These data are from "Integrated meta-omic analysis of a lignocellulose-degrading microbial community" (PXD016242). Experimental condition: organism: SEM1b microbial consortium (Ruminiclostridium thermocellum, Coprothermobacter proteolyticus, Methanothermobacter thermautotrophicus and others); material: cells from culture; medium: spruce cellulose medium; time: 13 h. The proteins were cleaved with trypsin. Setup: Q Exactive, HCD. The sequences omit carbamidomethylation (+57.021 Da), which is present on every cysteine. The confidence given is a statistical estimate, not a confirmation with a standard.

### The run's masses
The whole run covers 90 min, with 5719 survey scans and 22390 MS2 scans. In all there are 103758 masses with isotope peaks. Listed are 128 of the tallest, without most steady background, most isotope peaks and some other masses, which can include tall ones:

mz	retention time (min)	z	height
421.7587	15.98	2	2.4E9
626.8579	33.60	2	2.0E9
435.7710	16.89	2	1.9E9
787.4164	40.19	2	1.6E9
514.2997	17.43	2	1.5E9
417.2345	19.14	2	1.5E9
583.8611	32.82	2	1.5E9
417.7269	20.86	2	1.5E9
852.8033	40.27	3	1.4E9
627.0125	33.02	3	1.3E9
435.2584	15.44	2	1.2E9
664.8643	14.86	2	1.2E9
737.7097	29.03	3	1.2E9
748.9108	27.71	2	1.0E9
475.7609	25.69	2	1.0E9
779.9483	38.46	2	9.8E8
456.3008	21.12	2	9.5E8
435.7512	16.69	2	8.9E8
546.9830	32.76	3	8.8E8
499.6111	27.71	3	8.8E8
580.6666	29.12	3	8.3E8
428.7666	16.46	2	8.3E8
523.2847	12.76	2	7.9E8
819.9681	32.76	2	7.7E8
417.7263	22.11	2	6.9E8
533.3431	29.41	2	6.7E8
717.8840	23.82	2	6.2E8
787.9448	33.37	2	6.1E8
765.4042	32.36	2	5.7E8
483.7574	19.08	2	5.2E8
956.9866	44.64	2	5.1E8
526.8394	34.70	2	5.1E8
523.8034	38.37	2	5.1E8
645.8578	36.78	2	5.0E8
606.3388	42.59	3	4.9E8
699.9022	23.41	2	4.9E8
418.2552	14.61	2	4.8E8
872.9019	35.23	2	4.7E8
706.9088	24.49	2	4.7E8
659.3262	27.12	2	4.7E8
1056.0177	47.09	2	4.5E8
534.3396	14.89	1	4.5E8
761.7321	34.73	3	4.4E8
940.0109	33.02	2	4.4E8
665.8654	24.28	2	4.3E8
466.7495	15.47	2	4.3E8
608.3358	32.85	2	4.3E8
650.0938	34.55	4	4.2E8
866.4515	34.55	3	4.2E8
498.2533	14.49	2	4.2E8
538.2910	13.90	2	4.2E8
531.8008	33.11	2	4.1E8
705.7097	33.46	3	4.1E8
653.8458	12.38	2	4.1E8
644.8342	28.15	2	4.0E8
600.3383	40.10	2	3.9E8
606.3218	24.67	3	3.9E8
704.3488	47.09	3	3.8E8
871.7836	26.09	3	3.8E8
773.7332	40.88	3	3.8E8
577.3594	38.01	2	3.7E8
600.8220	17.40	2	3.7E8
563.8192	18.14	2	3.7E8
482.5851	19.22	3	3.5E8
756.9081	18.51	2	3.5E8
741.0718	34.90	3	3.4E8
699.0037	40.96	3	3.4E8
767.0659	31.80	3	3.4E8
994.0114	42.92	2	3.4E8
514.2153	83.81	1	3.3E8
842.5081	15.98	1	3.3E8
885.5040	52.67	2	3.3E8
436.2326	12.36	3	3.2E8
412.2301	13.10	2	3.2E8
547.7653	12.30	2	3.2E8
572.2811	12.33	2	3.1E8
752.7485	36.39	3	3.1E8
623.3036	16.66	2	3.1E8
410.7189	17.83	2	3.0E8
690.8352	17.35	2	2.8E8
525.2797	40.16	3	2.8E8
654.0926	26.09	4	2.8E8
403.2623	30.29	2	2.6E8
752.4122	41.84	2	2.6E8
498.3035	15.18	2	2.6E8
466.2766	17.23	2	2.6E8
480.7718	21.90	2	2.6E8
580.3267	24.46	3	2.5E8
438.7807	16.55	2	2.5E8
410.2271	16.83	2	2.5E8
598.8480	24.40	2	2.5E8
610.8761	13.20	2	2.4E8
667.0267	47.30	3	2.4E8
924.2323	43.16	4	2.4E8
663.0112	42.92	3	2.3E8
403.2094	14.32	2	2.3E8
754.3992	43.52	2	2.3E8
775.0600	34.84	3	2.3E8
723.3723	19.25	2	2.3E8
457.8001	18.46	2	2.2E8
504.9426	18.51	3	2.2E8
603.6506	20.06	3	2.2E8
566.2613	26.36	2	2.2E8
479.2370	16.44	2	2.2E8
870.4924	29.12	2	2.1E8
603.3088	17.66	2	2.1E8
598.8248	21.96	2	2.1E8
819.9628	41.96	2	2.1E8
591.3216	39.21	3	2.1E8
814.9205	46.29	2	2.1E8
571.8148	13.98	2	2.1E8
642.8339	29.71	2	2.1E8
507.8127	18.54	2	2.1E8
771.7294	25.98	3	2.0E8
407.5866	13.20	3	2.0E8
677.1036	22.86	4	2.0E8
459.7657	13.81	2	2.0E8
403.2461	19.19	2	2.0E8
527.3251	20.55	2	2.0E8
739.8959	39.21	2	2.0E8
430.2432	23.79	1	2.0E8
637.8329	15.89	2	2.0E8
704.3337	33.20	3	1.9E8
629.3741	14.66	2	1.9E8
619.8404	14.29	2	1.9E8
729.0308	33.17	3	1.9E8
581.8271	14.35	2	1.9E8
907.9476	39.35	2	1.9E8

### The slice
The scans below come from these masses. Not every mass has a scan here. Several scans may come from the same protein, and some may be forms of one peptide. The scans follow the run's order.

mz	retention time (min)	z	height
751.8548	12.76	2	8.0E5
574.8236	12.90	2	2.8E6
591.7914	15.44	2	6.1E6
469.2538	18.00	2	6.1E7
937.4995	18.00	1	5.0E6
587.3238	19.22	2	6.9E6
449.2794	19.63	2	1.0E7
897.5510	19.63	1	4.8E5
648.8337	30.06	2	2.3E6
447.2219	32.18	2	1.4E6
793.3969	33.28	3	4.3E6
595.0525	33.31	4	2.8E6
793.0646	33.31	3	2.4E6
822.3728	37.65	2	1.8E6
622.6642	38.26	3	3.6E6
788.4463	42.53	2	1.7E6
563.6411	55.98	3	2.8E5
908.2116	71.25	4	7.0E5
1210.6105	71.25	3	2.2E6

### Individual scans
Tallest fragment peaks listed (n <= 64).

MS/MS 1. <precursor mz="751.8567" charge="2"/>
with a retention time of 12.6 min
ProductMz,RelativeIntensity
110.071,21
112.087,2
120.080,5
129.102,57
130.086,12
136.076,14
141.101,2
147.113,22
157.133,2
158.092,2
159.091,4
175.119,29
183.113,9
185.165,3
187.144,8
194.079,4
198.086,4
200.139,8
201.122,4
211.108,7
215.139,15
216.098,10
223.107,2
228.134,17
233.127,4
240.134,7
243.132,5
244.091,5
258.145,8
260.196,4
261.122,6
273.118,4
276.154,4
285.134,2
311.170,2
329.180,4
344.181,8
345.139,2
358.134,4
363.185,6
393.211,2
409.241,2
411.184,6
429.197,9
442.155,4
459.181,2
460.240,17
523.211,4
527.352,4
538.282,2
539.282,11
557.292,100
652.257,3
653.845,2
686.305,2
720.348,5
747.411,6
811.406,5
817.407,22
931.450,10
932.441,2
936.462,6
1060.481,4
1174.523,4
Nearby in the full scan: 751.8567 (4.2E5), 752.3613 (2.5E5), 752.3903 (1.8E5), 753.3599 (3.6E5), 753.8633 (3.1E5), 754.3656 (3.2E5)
Peptide call: LNTNENPYPPSEK
Confidence: confident, 99%
Assignments:
y1	147.113
y2	276.154
y3	363.185
y4	460.240
y5	557.292
y6	720.348
y7	817.407
y8	931.450
y9	1060.481
y10	1174.523
b2	228.134
b3	329.180
b6	686.305
y1-H2O	129.102
y1-NH3	130.086
y2-H2O	258.145
y5-H2O	539.282
b2-NH3	211.108
b3-H2O	311.170
a2	200.139
int NT-H2O	198.086
int NT	216.098
int PY-CO	233.127
int NE	244.091
int PY	261.122
int TNE	345.139
int NEN	358.134
int PPSE	411.184
int NTNE	459.181
immonium Y	136.076

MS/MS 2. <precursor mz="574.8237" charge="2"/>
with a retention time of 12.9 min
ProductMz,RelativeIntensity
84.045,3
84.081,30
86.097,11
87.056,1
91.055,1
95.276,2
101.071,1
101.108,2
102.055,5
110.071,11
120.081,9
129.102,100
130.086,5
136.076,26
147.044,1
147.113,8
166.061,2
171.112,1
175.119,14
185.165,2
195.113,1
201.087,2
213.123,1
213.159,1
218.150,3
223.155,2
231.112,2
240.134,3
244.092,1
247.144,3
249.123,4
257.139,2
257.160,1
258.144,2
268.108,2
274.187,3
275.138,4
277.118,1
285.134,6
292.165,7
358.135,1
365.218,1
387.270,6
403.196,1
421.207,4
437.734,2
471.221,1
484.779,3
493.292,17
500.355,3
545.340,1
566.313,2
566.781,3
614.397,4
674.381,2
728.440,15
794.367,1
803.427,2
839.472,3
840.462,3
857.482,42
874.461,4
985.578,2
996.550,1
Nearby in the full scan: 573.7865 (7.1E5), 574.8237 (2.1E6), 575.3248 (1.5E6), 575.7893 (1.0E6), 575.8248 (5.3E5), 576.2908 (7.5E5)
Peptide call: YKENNILVR
Confidence: confident, 99%
Assignments:
y1	175.119
y2	274.187
y3	387.270
y4	500.355
y5	614.397
y6	728.440
y7	857.482
y8	985.578
y8 2+	493.292
b2	292.165
b3	421.207
y2-NH3	257.160
y7-H2O	839.472
y7-NH3	840.462
y8-NH3 2+	484.779
b2-NH3	275.138
b3-H2O	403.196
precursor-NH3 2+	566.313
int LV-CO	185.165
int LV	213.159
int KE-H2O	240.134
int EN	244.092
int KE	258.144
int ENN	358.135
int ENNI	471.221
immonium E-H2O	84.045
immonium K-NH3	84.081
immonium L/I	86.097
immonium N	87.056
immonium K	101.108
immonium E	102.055
immonium Y	136.076
Looks chimeric with: EFAEELREK/2 at m/z 575.79, with y1 147.113, b2 277.118, y4 545.340, y5 674.381, y6 803.427, y7 874.461

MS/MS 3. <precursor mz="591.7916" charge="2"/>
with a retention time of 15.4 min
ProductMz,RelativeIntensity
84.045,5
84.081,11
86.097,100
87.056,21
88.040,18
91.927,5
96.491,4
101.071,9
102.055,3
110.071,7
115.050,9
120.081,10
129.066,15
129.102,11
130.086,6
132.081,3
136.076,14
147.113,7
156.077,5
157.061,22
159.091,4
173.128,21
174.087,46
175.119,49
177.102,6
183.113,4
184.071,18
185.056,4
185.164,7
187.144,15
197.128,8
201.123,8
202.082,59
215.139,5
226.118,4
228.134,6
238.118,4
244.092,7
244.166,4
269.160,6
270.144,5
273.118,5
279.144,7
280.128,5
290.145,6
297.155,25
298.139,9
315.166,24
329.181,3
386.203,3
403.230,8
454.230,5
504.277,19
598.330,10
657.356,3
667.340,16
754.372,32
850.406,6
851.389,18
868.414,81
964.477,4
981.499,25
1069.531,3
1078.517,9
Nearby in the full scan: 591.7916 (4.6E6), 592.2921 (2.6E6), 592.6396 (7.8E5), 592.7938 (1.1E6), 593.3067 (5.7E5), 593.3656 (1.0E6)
Peptide call: NSINSYTLDR
Confidence: confident, 99%
Assignments:
y1	175.119
y2	290.145
y3	403.230
y4	504.277
y5	667.340
y6	754.372
y7	868.414
y8	981.499
b2	202.082
b3	315.166
y2-NH3	273.118
y3-NH3	386.203
y7-H2O	850.406
y7-NH3	851.389
y8-NH3	964.477
b2-H2O	184.071
b2-NH3	185.056
b3-H2O	297.155
b3-NH3	298.139
a1	87.056
a2	174.087
int SI-CO	173.128
int SI-H2O	183.113
int TL-CO	187.144
int TL-H2O	197.128
int SI	201.123
int TL	215.139
int IN	228.134
immonium L/I	86.097
immonium D	88.040
immonium Y	136.076

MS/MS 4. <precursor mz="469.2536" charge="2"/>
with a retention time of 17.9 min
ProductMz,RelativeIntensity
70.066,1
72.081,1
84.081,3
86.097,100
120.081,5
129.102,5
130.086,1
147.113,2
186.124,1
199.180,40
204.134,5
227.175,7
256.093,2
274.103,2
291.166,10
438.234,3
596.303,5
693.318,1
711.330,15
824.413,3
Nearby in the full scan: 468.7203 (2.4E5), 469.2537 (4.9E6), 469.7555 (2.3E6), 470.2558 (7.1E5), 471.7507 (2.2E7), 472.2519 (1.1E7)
Peptide call: LIDTFGGSK
Confidence: probable, 95%
Assignments:
y1	147.113
y3	291.166
y6	596.303
y7	711.330
y8	824.413
b2	227.175
y1-H2O	129.102
y1-NH3	130.086
y7-H2O	693.318
a2	199.180
immonium K-NH3	84.081
immonium L/I	86.097
immonium F	120.081

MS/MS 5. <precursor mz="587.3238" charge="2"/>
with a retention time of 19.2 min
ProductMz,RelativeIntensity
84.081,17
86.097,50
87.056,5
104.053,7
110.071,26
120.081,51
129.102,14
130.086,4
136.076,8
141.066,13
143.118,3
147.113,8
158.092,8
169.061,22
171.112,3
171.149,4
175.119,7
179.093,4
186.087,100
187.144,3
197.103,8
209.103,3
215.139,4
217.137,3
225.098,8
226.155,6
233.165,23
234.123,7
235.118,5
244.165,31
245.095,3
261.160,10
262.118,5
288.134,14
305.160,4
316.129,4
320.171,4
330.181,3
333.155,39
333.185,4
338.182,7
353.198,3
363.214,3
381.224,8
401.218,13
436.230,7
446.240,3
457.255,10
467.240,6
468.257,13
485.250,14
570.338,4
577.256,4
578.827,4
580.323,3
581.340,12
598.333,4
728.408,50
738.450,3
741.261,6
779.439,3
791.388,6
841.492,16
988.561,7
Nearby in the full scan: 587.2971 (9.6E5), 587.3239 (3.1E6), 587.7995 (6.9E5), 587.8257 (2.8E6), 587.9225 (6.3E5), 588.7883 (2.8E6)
Peptide call: ANFIFISHPK
Confidence: confident, 99%
Assignments:
y1	147.113
y2	244.165
y3	381.224
y4	468.257
y5	581.340
y6	728.408
y7	841.492
y8	988.561
b2	186.087
b3	333.155
b4	446.240
y1-H2O	129.102
y1-NH3	130.086
y2-H2O	226.155
y3-H2O	363.214
b2-NH3	169.061
b3-NH3	316.129
a2	158.092
a3	305.160
int SH-CO	197.103
int SH	225.098
int FI-CO	233.165
int NF-CO	234.123
int HP	235.118
int FI	261.160
int NF	262.118
int ISH-H2O	320.171
int ISH	338.182
int FISH	485.250
immonium K-NH3	84.081
immonium L/I	86.097
immonium N	87.056
immonium H	110.071
immonium F	120.081

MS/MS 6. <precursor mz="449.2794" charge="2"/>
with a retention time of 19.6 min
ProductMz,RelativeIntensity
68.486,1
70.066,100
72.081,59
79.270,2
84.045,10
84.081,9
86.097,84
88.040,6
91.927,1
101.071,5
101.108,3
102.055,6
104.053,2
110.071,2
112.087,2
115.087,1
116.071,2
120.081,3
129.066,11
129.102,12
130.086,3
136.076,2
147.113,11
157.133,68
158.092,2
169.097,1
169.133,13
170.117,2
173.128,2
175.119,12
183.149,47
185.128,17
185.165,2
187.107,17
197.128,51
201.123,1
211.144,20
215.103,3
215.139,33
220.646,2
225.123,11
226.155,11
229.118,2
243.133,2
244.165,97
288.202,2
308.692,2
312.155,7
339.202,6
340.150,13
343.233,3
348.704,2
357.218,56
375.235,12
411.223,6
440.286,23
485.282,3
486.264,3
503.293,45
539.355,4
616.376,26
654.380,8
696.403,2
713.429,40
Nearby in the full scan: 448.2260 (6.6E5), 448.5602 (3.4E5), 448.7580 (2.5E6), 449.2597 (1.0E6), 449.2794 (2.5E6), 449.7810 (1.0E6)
Peptide call: ALPLQSIR
Confidence: confident, 99%
Assignments:
y1	175.119
y2	288.202
y3	375.235
y4	503.293
y5	616.376
y5 2+	308.692
y6	713.429
y6 2+	357.218
b2	185.128
y1-NH3	158.092
y4-H2O	485.282
y4-NH3	486.264
y6-NH3	696.403
y6-NH3 2+	348.704
a2	157.133
int SI-CO	173.128
int LP-CO	183.149
int SI	201.123
int LP	211.144
int PLQ	339.202
immonium P	70.066
immonium Q-NH3	84.045
immonium L/I	86.097
immonium Q	101.071
immonium R-NH3	112.087

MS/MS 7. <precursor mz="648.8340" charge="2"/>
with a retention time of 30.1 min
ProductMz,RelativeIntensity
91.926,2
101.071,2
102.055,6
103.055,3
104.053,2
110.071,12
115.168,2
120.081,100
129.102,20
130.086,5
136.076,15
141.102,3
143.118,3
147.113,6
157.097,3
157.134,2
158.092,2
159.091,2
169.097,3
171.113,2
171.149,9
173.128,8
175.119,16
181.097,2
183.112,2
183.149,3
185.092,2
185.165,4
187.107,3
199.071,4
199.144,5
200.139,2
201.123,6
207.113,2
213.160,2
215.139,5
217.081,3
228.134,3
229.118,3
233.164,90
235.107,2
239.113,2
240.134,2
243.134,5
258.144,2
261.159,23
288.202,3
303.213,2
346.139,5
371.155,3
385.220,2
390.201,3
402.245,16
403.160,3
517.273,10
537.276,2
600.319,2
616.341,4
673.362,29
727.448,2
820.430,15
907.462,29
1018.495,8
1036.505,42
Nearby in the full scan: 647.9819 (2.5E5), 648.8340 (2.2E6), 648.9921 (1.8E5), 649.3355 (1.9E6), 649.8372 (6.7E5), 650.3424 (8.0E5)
Peptide call: FIESFGVDNIR
Confidence: confident, 99%
Assignments:
y1	175.119
y2	288.202
y3	402.245
y4	517.273
y5	616.341
y6	673.362
y7	820.430
y8	907.462
y9	1036.505
b2	261.159
b3	390.201
y1-NH3	158.092
y3-NH3	385.220
y9-H2O	1018.495
a2	233.164
int GV-CO	129.102
int GV	157.097
int ES-H2O	199.071
int NI-CO	200.139
int SF-CO	207.113
int IE-CO	215.139
int ES	217.081
int NI	228.134
int SF	235.107
int IE	243.134
immonium E	102.055
immonium F	120.081

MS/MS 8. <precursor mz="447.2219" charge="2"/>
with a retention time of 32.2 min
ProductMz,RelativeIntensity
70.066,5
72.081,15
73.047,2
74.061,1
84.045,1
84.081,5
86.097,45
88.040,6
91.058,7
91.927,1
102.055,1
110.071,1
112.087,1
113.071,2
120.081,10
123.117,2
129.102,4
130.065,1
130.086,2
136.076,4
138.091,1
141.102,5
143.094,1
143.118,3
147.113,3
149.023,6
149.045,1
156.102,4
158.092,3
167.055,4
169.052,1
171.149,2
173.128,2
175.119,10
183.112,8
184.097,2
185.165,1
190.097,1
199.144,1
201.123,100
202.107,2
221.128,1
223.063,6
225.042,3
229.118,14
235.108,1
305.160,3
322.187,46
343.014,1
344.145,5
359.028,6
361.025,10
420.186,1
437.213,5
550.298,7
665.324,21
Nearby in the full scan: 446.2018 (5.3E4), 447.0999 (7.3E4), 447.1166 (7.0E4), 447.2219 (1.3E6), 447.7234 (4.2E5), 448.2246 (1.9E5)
Peptide call: VEDIDFR
Confidence: probable, 95%
Assignments:
y1	175.119
y2	322.187
y3	437.213
y4	550.298
y5	665.324
b2	229.118
b3	344.145
y1-NH3	158.092
y2-NH3	305.160
y3-NH3	420.186
a2	201.123
immonium V	72.081
immonium E-H2O	84.045
immonium L/I	86.097
immonium D	88.040
immonium E	102.055
immonium R-NH3	112.087
immonium F	120.081

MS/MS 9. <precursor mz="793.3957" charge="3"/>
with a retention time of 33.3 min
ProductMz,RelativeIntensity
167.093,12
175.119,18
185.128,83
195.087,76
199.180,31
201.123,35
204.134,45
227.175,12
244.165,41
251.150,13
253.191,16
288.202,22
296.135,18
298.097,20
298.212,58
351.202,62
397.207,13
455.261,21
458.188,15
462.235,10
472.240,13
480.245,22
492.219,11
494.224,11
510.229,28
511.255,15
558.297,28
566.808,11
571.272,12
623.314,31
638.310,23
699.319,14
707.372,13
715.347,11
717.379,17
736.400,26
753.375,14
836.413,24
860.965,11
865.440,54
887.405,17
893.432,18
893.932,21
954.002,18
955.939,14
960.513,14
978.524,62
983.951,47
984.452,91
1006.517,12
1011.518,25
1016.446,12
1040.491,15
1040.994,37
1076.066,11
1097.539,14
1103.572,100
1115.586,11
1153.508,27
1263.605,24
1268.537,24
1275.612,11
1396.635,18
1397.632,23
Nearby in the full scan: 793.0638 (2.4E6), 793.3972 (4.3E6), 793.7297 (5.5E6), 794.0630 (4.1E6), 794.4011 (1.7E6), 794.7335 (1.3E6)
Peptide call: LALIGAEEAIKDHEYFCEIR as its M+1 isotope
Confidence: probable, 90%
Assignments:
y1	175.119
y2	288.202
y6	887.405
y7	1016.446
y8	1153.508
y9	1268.537
y10	1396.635
y16 2+	983.951
y17 2+	1040.491
b2	185.128
b3	298.212
int KDHE	510.229
y16 2+ isotope	984.452
y17 2+ isotope	1040.994
y10 isotope	1397.632

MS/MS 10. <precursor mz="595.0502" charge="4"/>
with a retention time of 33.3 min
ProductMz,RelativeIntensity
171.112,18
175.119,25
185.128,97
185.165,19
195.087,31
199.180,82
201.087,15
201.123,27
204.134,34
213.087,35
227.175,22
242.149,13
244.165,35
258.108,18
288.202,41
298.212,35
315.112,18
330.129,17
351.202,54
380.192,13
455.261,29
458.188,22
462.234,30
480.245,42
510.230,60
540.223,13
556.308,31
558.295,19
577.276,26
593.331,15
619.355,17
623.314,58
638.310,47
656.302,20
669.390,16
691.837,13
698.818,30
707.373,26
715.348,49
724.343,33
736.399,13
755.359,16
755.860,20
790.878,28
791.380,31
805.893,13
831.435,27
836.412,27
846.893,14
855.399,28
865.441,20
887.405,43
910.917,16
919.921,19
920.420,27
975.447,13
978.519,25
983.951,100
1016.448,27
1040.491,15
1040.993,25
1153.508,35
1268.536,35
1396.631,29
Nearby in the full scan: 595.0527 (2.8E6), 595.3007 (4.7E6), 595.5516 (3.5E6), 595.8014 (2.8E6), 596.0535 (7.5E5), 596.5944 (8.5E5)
Peptide call: LALIGAEEAIKDHEYFCEIR
Confidence: confident, 99%
Assignments:
y1	175.119
y2	288.202
y4	577.276
y5	724.343
y6	887.405
y7	1016.448
y8	1153.508
y9	1268.536
y10	1396.631
y10 2+	698.818
y11 2+	755.359
y12 2+	790.878
y13 2+	855.399
y14 2+	919.921
y16 2+	983.951
y16 3+	656.302
y17 2+	1040.491
b2	185.128
b3	298.212
y13-NH3 2+	846.893
y14-H2O 2+	910.917
int IGA	242.149
int GAE	258.108
int AEE	330.129
int KDHE	510.230
y11 2+ isotope	755.860
y12 2+ isotope	791.380
y14 2+ isotope	920.420
y17 2+ isotope	1040.993

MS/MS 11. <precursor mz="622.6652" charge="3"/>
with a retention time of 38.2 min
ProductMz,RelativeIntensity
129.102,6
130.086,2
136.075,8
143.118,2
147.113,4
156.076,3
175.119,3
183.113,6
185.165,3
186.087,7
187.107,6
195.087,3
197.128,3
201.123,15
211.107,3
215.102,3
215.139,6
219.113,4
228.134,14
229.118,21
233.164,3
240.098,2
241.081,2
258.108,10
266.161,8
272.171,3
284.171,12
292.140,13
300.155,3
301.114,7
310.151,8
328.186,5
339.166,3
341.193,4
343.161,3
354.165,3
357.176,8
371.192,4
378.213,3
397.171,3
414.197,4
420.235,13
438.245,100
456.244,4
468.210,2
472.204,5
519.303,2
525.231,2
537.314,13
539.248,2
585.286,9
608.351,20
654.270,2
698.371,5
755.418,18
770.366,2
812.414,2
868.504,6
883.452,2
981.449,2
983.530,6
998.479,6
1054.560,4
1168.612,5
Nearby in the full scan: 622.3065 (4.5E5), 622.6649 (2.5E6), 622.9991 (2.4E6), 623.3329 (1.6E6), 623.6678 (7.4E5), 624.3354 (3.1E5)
Peptide call: LDVQEINADLFAVPGHK
Confidence: confident, 99%
Assignments:
y1	147.113
y2	284.171
y3	341.193
y4	438.245
y5	537.314
y6	608.351
y7	755.418
y7 2+	378.213
y8	868.504
y9	983.530
y10	1054.560
y11	1168.612
b2	229.118
b3	328.186
b4	456.244
b5	585.286
b6	698.371
b7	812.414
b8	883.452
b9	998.479
y1-H2O	129.102
y1-NH3	130.086
y2-H2O	266.161
y4-H2O	420.235
b2-H2O	211.107
b9-NH3	981.449
a2	201.123
int NA	186.087
int DV-CO	187.107
int GH	195.087
int VP	197.128
int DV	215.102
int FA	219.113
int VQ	228.134
int QE-H2O	240.098
int QE	258.108
int PGH	292.140
int ADL	300.155
int NAD	301.114
int VQE-H2O	339.166
int DVQ	343.161
int VQE	357.176
int QEI	371.192
int INAD	414.197
int DVQE	472.204

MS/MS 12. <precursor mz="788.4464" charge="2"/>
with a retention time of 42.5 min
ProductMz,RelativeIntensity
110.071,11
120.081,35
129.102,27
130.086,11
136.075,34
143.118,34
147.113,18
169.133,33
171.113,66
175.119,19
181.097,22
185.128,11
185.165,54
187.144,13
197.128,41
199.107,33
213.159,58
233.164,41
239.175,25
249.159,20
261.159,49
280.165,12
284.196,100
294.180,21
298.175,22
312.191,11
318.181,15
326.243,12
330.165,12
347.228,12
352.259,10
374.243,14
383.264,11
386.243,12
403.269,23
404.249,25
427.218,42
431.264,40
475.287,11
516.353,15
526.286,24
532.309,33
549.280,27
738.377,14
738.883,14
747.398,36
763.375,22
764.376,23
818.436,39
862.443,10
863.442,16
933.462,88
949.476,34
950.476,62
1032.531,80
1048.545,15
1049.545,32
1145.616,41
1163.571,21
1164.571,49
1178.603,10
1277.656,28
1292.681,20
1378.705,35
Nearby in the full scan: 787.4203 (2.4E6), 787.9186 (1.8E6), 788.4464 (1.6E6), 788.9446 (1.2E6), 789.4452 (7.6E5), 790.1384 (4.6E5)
Peptide call: GILFLVDASQGAGSIK
Confidence: probable, 90%
Assignments:
y1	147.113
y3	347.228
y4	404.249
y5	475.287
y6	532.309
y8	747.398
y9	818.436
y10	933.462
y11	1032.531
y12	1145.616
y13	1292.681
b2	171.113
b3	284.196
b4	431.264
y1-H2O	129.102
y1-NH3	130.086
y4-H2O	386.243
a2	143.118
a4	403.269
int ILF	374.243
immonium F	120.081
Looks chimeric with: VPTLDVSVVDLTCR/2 at m/z 787.41, with y1 175.119, b2 197.128, b3 298.175, b5 526.286, y4 549.280, y6 763.375, y7 862.443, y8 949.476, y9 1048.545, y10 1163.571

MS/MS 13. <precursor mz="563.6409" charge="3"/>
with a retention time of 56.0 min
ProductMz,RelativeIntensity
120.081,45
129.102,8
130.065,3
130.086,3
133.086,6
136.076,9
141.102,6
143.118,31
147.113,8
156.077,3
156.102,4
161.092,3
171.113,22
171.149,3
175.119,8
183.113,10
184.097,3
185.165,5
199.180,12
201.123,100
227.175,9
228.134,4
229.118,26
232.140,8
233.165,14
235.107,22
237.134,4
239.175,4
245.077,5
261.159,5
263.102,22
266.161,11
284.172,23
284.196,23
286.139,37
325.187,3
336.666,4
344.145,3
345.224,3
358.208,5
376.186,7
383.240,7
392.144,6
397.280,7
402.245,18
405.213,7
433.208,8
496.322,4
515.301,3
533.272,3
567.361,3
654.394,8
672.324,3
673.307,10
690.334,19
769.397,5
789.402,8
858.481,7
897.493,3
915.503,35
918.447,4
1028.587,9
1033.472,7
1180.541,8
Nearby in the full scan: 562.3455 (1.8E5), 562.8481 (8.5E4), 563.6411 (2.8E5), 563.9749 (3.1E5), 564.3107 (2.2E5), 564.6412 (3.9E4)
Peptide call: unidentified

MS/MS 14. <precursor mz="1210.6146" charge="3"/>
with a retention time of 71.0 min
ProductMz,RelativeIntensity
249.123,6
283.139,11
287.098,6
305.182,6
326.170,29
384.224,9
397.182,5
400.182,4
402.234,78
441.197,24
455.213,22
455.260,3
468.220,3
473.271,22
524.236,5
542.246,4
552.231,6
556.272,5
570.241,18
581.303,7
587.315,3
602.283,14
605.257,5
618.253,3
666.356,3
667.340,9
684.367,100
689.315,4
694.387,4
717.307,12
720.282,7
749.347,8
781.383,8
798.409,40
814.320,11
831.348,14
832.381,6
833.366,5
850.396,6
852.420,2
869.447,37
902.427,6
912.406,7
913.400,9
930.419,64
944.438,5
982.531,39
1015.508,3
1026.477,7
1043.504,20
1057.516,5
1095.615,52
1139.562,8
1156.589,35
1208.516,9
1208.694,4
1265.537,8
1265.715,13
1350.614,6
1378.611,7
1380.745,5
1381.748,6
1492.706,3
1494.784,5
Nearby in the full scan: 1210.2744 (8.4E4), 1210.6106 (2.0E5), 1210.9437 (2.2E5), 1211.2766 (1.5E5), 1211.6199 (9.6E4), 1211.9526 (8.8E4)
Peptide call: LIPLDDEFNVPVEEFFTENDGIILANPNAPTGK as its M+1 isotope
Confidence: probable, 90%
Assignments:
y3	305.182
y4	402.234
y5	473.271
y6	587.315
y7	684.367
y8	798.409
y9	869.447
y10	982.531
y11	1095.615
y12	1208.694
y13	1265.715
y14	1380.745
y15	1494.784
b9	1057.516
b10	1156.589
y4-H2O	384.224
y5-H2O	455.260
y7-H2O	666.356
y7-NH3	667.340
y8-NH3	781.383
y9-NH3	852.420
b10-NH3	1139.562
int FT	249.123
int ANP	283.139
int NDG	287.098
int PLD	326.170
int ANPN	397.182
int NDGI	400.182
int PLDD	441.197
int PVEE	455.213
int PLDDE	570.241
int PVEEF	602.283
int PLDDEF	717.307
int PVEEFF	749.347
y14 isotope	1381.748

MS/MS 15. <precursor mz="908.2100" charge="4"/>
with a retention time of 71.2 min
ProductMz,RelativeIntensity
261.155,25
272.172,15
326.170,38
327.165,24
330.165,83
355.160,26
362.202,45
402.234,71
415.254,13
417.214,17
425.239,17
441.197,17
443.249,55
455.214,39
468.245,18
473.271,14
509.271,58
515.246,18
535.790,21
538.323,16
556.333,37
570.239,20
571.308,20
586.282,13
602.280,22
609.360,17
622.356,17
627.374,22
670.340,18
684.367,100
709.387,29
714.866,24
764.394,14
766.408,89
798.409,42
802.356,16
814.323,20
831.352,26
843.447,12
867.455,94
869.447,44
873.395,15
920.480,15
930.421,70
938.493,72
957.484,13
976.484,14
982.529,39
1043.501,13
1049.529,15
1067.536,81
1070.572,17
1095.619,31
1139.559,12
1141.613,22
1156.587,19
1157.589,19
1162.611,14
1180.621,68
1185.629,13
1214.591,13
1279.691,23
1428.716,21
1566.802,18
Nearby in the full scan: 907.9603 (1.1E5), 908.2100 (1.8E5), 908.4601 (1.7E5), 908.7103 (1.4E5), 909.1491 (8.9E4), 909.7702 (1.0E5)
Peptide call: LIPLDDEFNVPVEEFFTENDGIILANPNAPTGK as its M+1 isotope
Confidence: probable, 90%
Assignments:
y4	402.234
y5	473.271
y7	684.367
y8	798.409
y9	869.447
y10	982.529
y11	1095.619
b10	1156.587
b10-NH3	1139.559
b10 isotope	1157.589

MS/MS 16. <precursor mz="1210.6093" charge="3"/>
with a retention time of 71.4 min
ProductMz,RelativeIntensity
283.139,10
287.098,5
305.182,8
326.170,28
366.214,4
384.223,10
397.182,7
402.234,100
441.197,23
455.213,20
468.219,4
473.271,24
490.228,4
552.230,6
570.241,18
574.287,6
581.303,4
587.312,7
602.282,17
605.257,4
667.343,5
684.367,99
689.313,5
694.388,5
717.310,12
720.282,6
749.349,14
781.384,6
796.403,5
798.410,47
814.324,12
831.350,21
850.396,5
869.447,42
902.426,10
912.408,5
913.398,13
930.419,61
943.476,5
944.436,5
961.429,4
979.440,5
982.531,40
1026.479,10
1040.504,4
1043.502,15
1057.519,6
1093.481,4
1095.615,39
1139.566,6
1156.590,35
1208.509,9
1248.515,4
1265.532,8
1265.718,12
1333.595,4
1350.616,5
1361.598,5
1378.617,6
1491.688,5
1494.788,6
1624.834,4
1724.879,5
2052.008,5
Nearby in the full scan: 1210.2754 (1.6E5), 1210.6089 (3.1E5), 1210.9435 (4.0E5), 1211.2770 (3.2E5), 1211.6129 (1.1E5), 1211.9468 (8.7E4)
Peptide call: LIPLDDEFNVPVEEFFTENDGIILANPNAPTGK as its M+1 isotope
Confidence: confident, 99%
Assignments:
y3	305.182
y4	402.234
y5	473.271
y6	587.312
y7	684.367
y8	798.410
y9	869.447
y10	982.531
y11	1095.615
y13	1265.718
y15	1494.788
y17	1724.879
b7	796.403
b8	943.476
b9	1057.519
b10	1156.590
y4-H2O	384.223
y7-NH3	667.343
y8-NH3	781.384
b10-NH3	1139.566
int ANP	283.139
int NDG	287.098
int PLD	326.170
int ANPN	397.182
int PLDD	441.197
int PVEE	455.213
int EFNV	490.228
int PLDDE	570.241
int PVEEF	602.282
int PLDDEF	717.310
int PVEEFF	749.349

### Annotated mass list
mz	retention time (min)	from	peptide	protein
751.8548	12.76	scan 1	LNTNENPYPPSEK	hisC
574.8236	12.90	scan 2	YKENNILVR	hisC
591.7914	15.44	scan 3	NSINSYTLDR	hisC
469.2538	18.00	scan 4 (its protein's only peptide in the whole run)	LIDTFGGSK	DNA repair protein RecN (A0A1H3CSW6) (rests on one peptide)
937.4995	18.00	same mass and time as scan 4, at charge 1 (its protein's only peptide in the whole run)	LIDTFGGSK	DNA repair protein RecN (A0A1H3CSW6) (rests on one peptide)
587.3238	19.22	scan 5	ANFIFISHPK	hisC
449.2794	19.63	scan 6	ALPLQSIR	hisC
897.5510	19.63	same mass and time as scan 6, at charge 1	ALPLQSIR	hisC
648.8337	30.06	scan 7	FIESFGVDNIR	cysteine desulfurase (A3DD61)
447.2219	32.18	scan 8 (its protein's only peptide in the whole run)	VEDIDFR	Tyrosine recombinase XerC (B5Y8G2) (rests on one peptide)
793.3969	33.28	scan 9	LALIGAEEAIKDHEYFCEIR as its M+1 isotope	hisC
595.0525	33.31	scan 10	LALIGAEEAIKDHEYFCEIR	hisC
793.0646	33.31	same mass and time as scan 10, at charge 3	LALIGAEEAIKDHEYFCEIR	hisC
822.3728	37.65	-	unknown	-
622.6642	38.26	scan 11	LDVQEINADLFAVPGHK	cysteine desulfurase (A3DD61)
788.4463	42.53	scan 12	GILFLVDASQGAGSIK	cysteine desulfurase (A3DD61)
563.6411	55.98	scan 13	unknown	-
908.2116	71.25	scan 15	LIPLDDEFNVPVEEFFTENDGIILANPNAPTGK as its M+1 isotope	hisC
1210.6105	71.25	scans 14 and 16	LIPLDDEFNVPVEEFFTENDGIILANPNAPTGK as its M+1 isotope	hisC

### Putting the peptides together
- Scans 1, 2, 3, 5, 6, 9, 10, 14, 15 and 16: 7 peptides of Histidinol-phosphate aminotransferase (hisC, A3DD16, Acetivibrio thermocellus). These scans cover residues 29-41, 127-167, 237-266, 292-301 and 311-319 of its 355 residues.
- Scans 7, 11 and 12: 3 peptides of cysteine desulfurase (Cthe_0655, A3DD61, Acetivibrio thermocellus). These scans cover residues 168-200 and 263-273 of its 381 residues.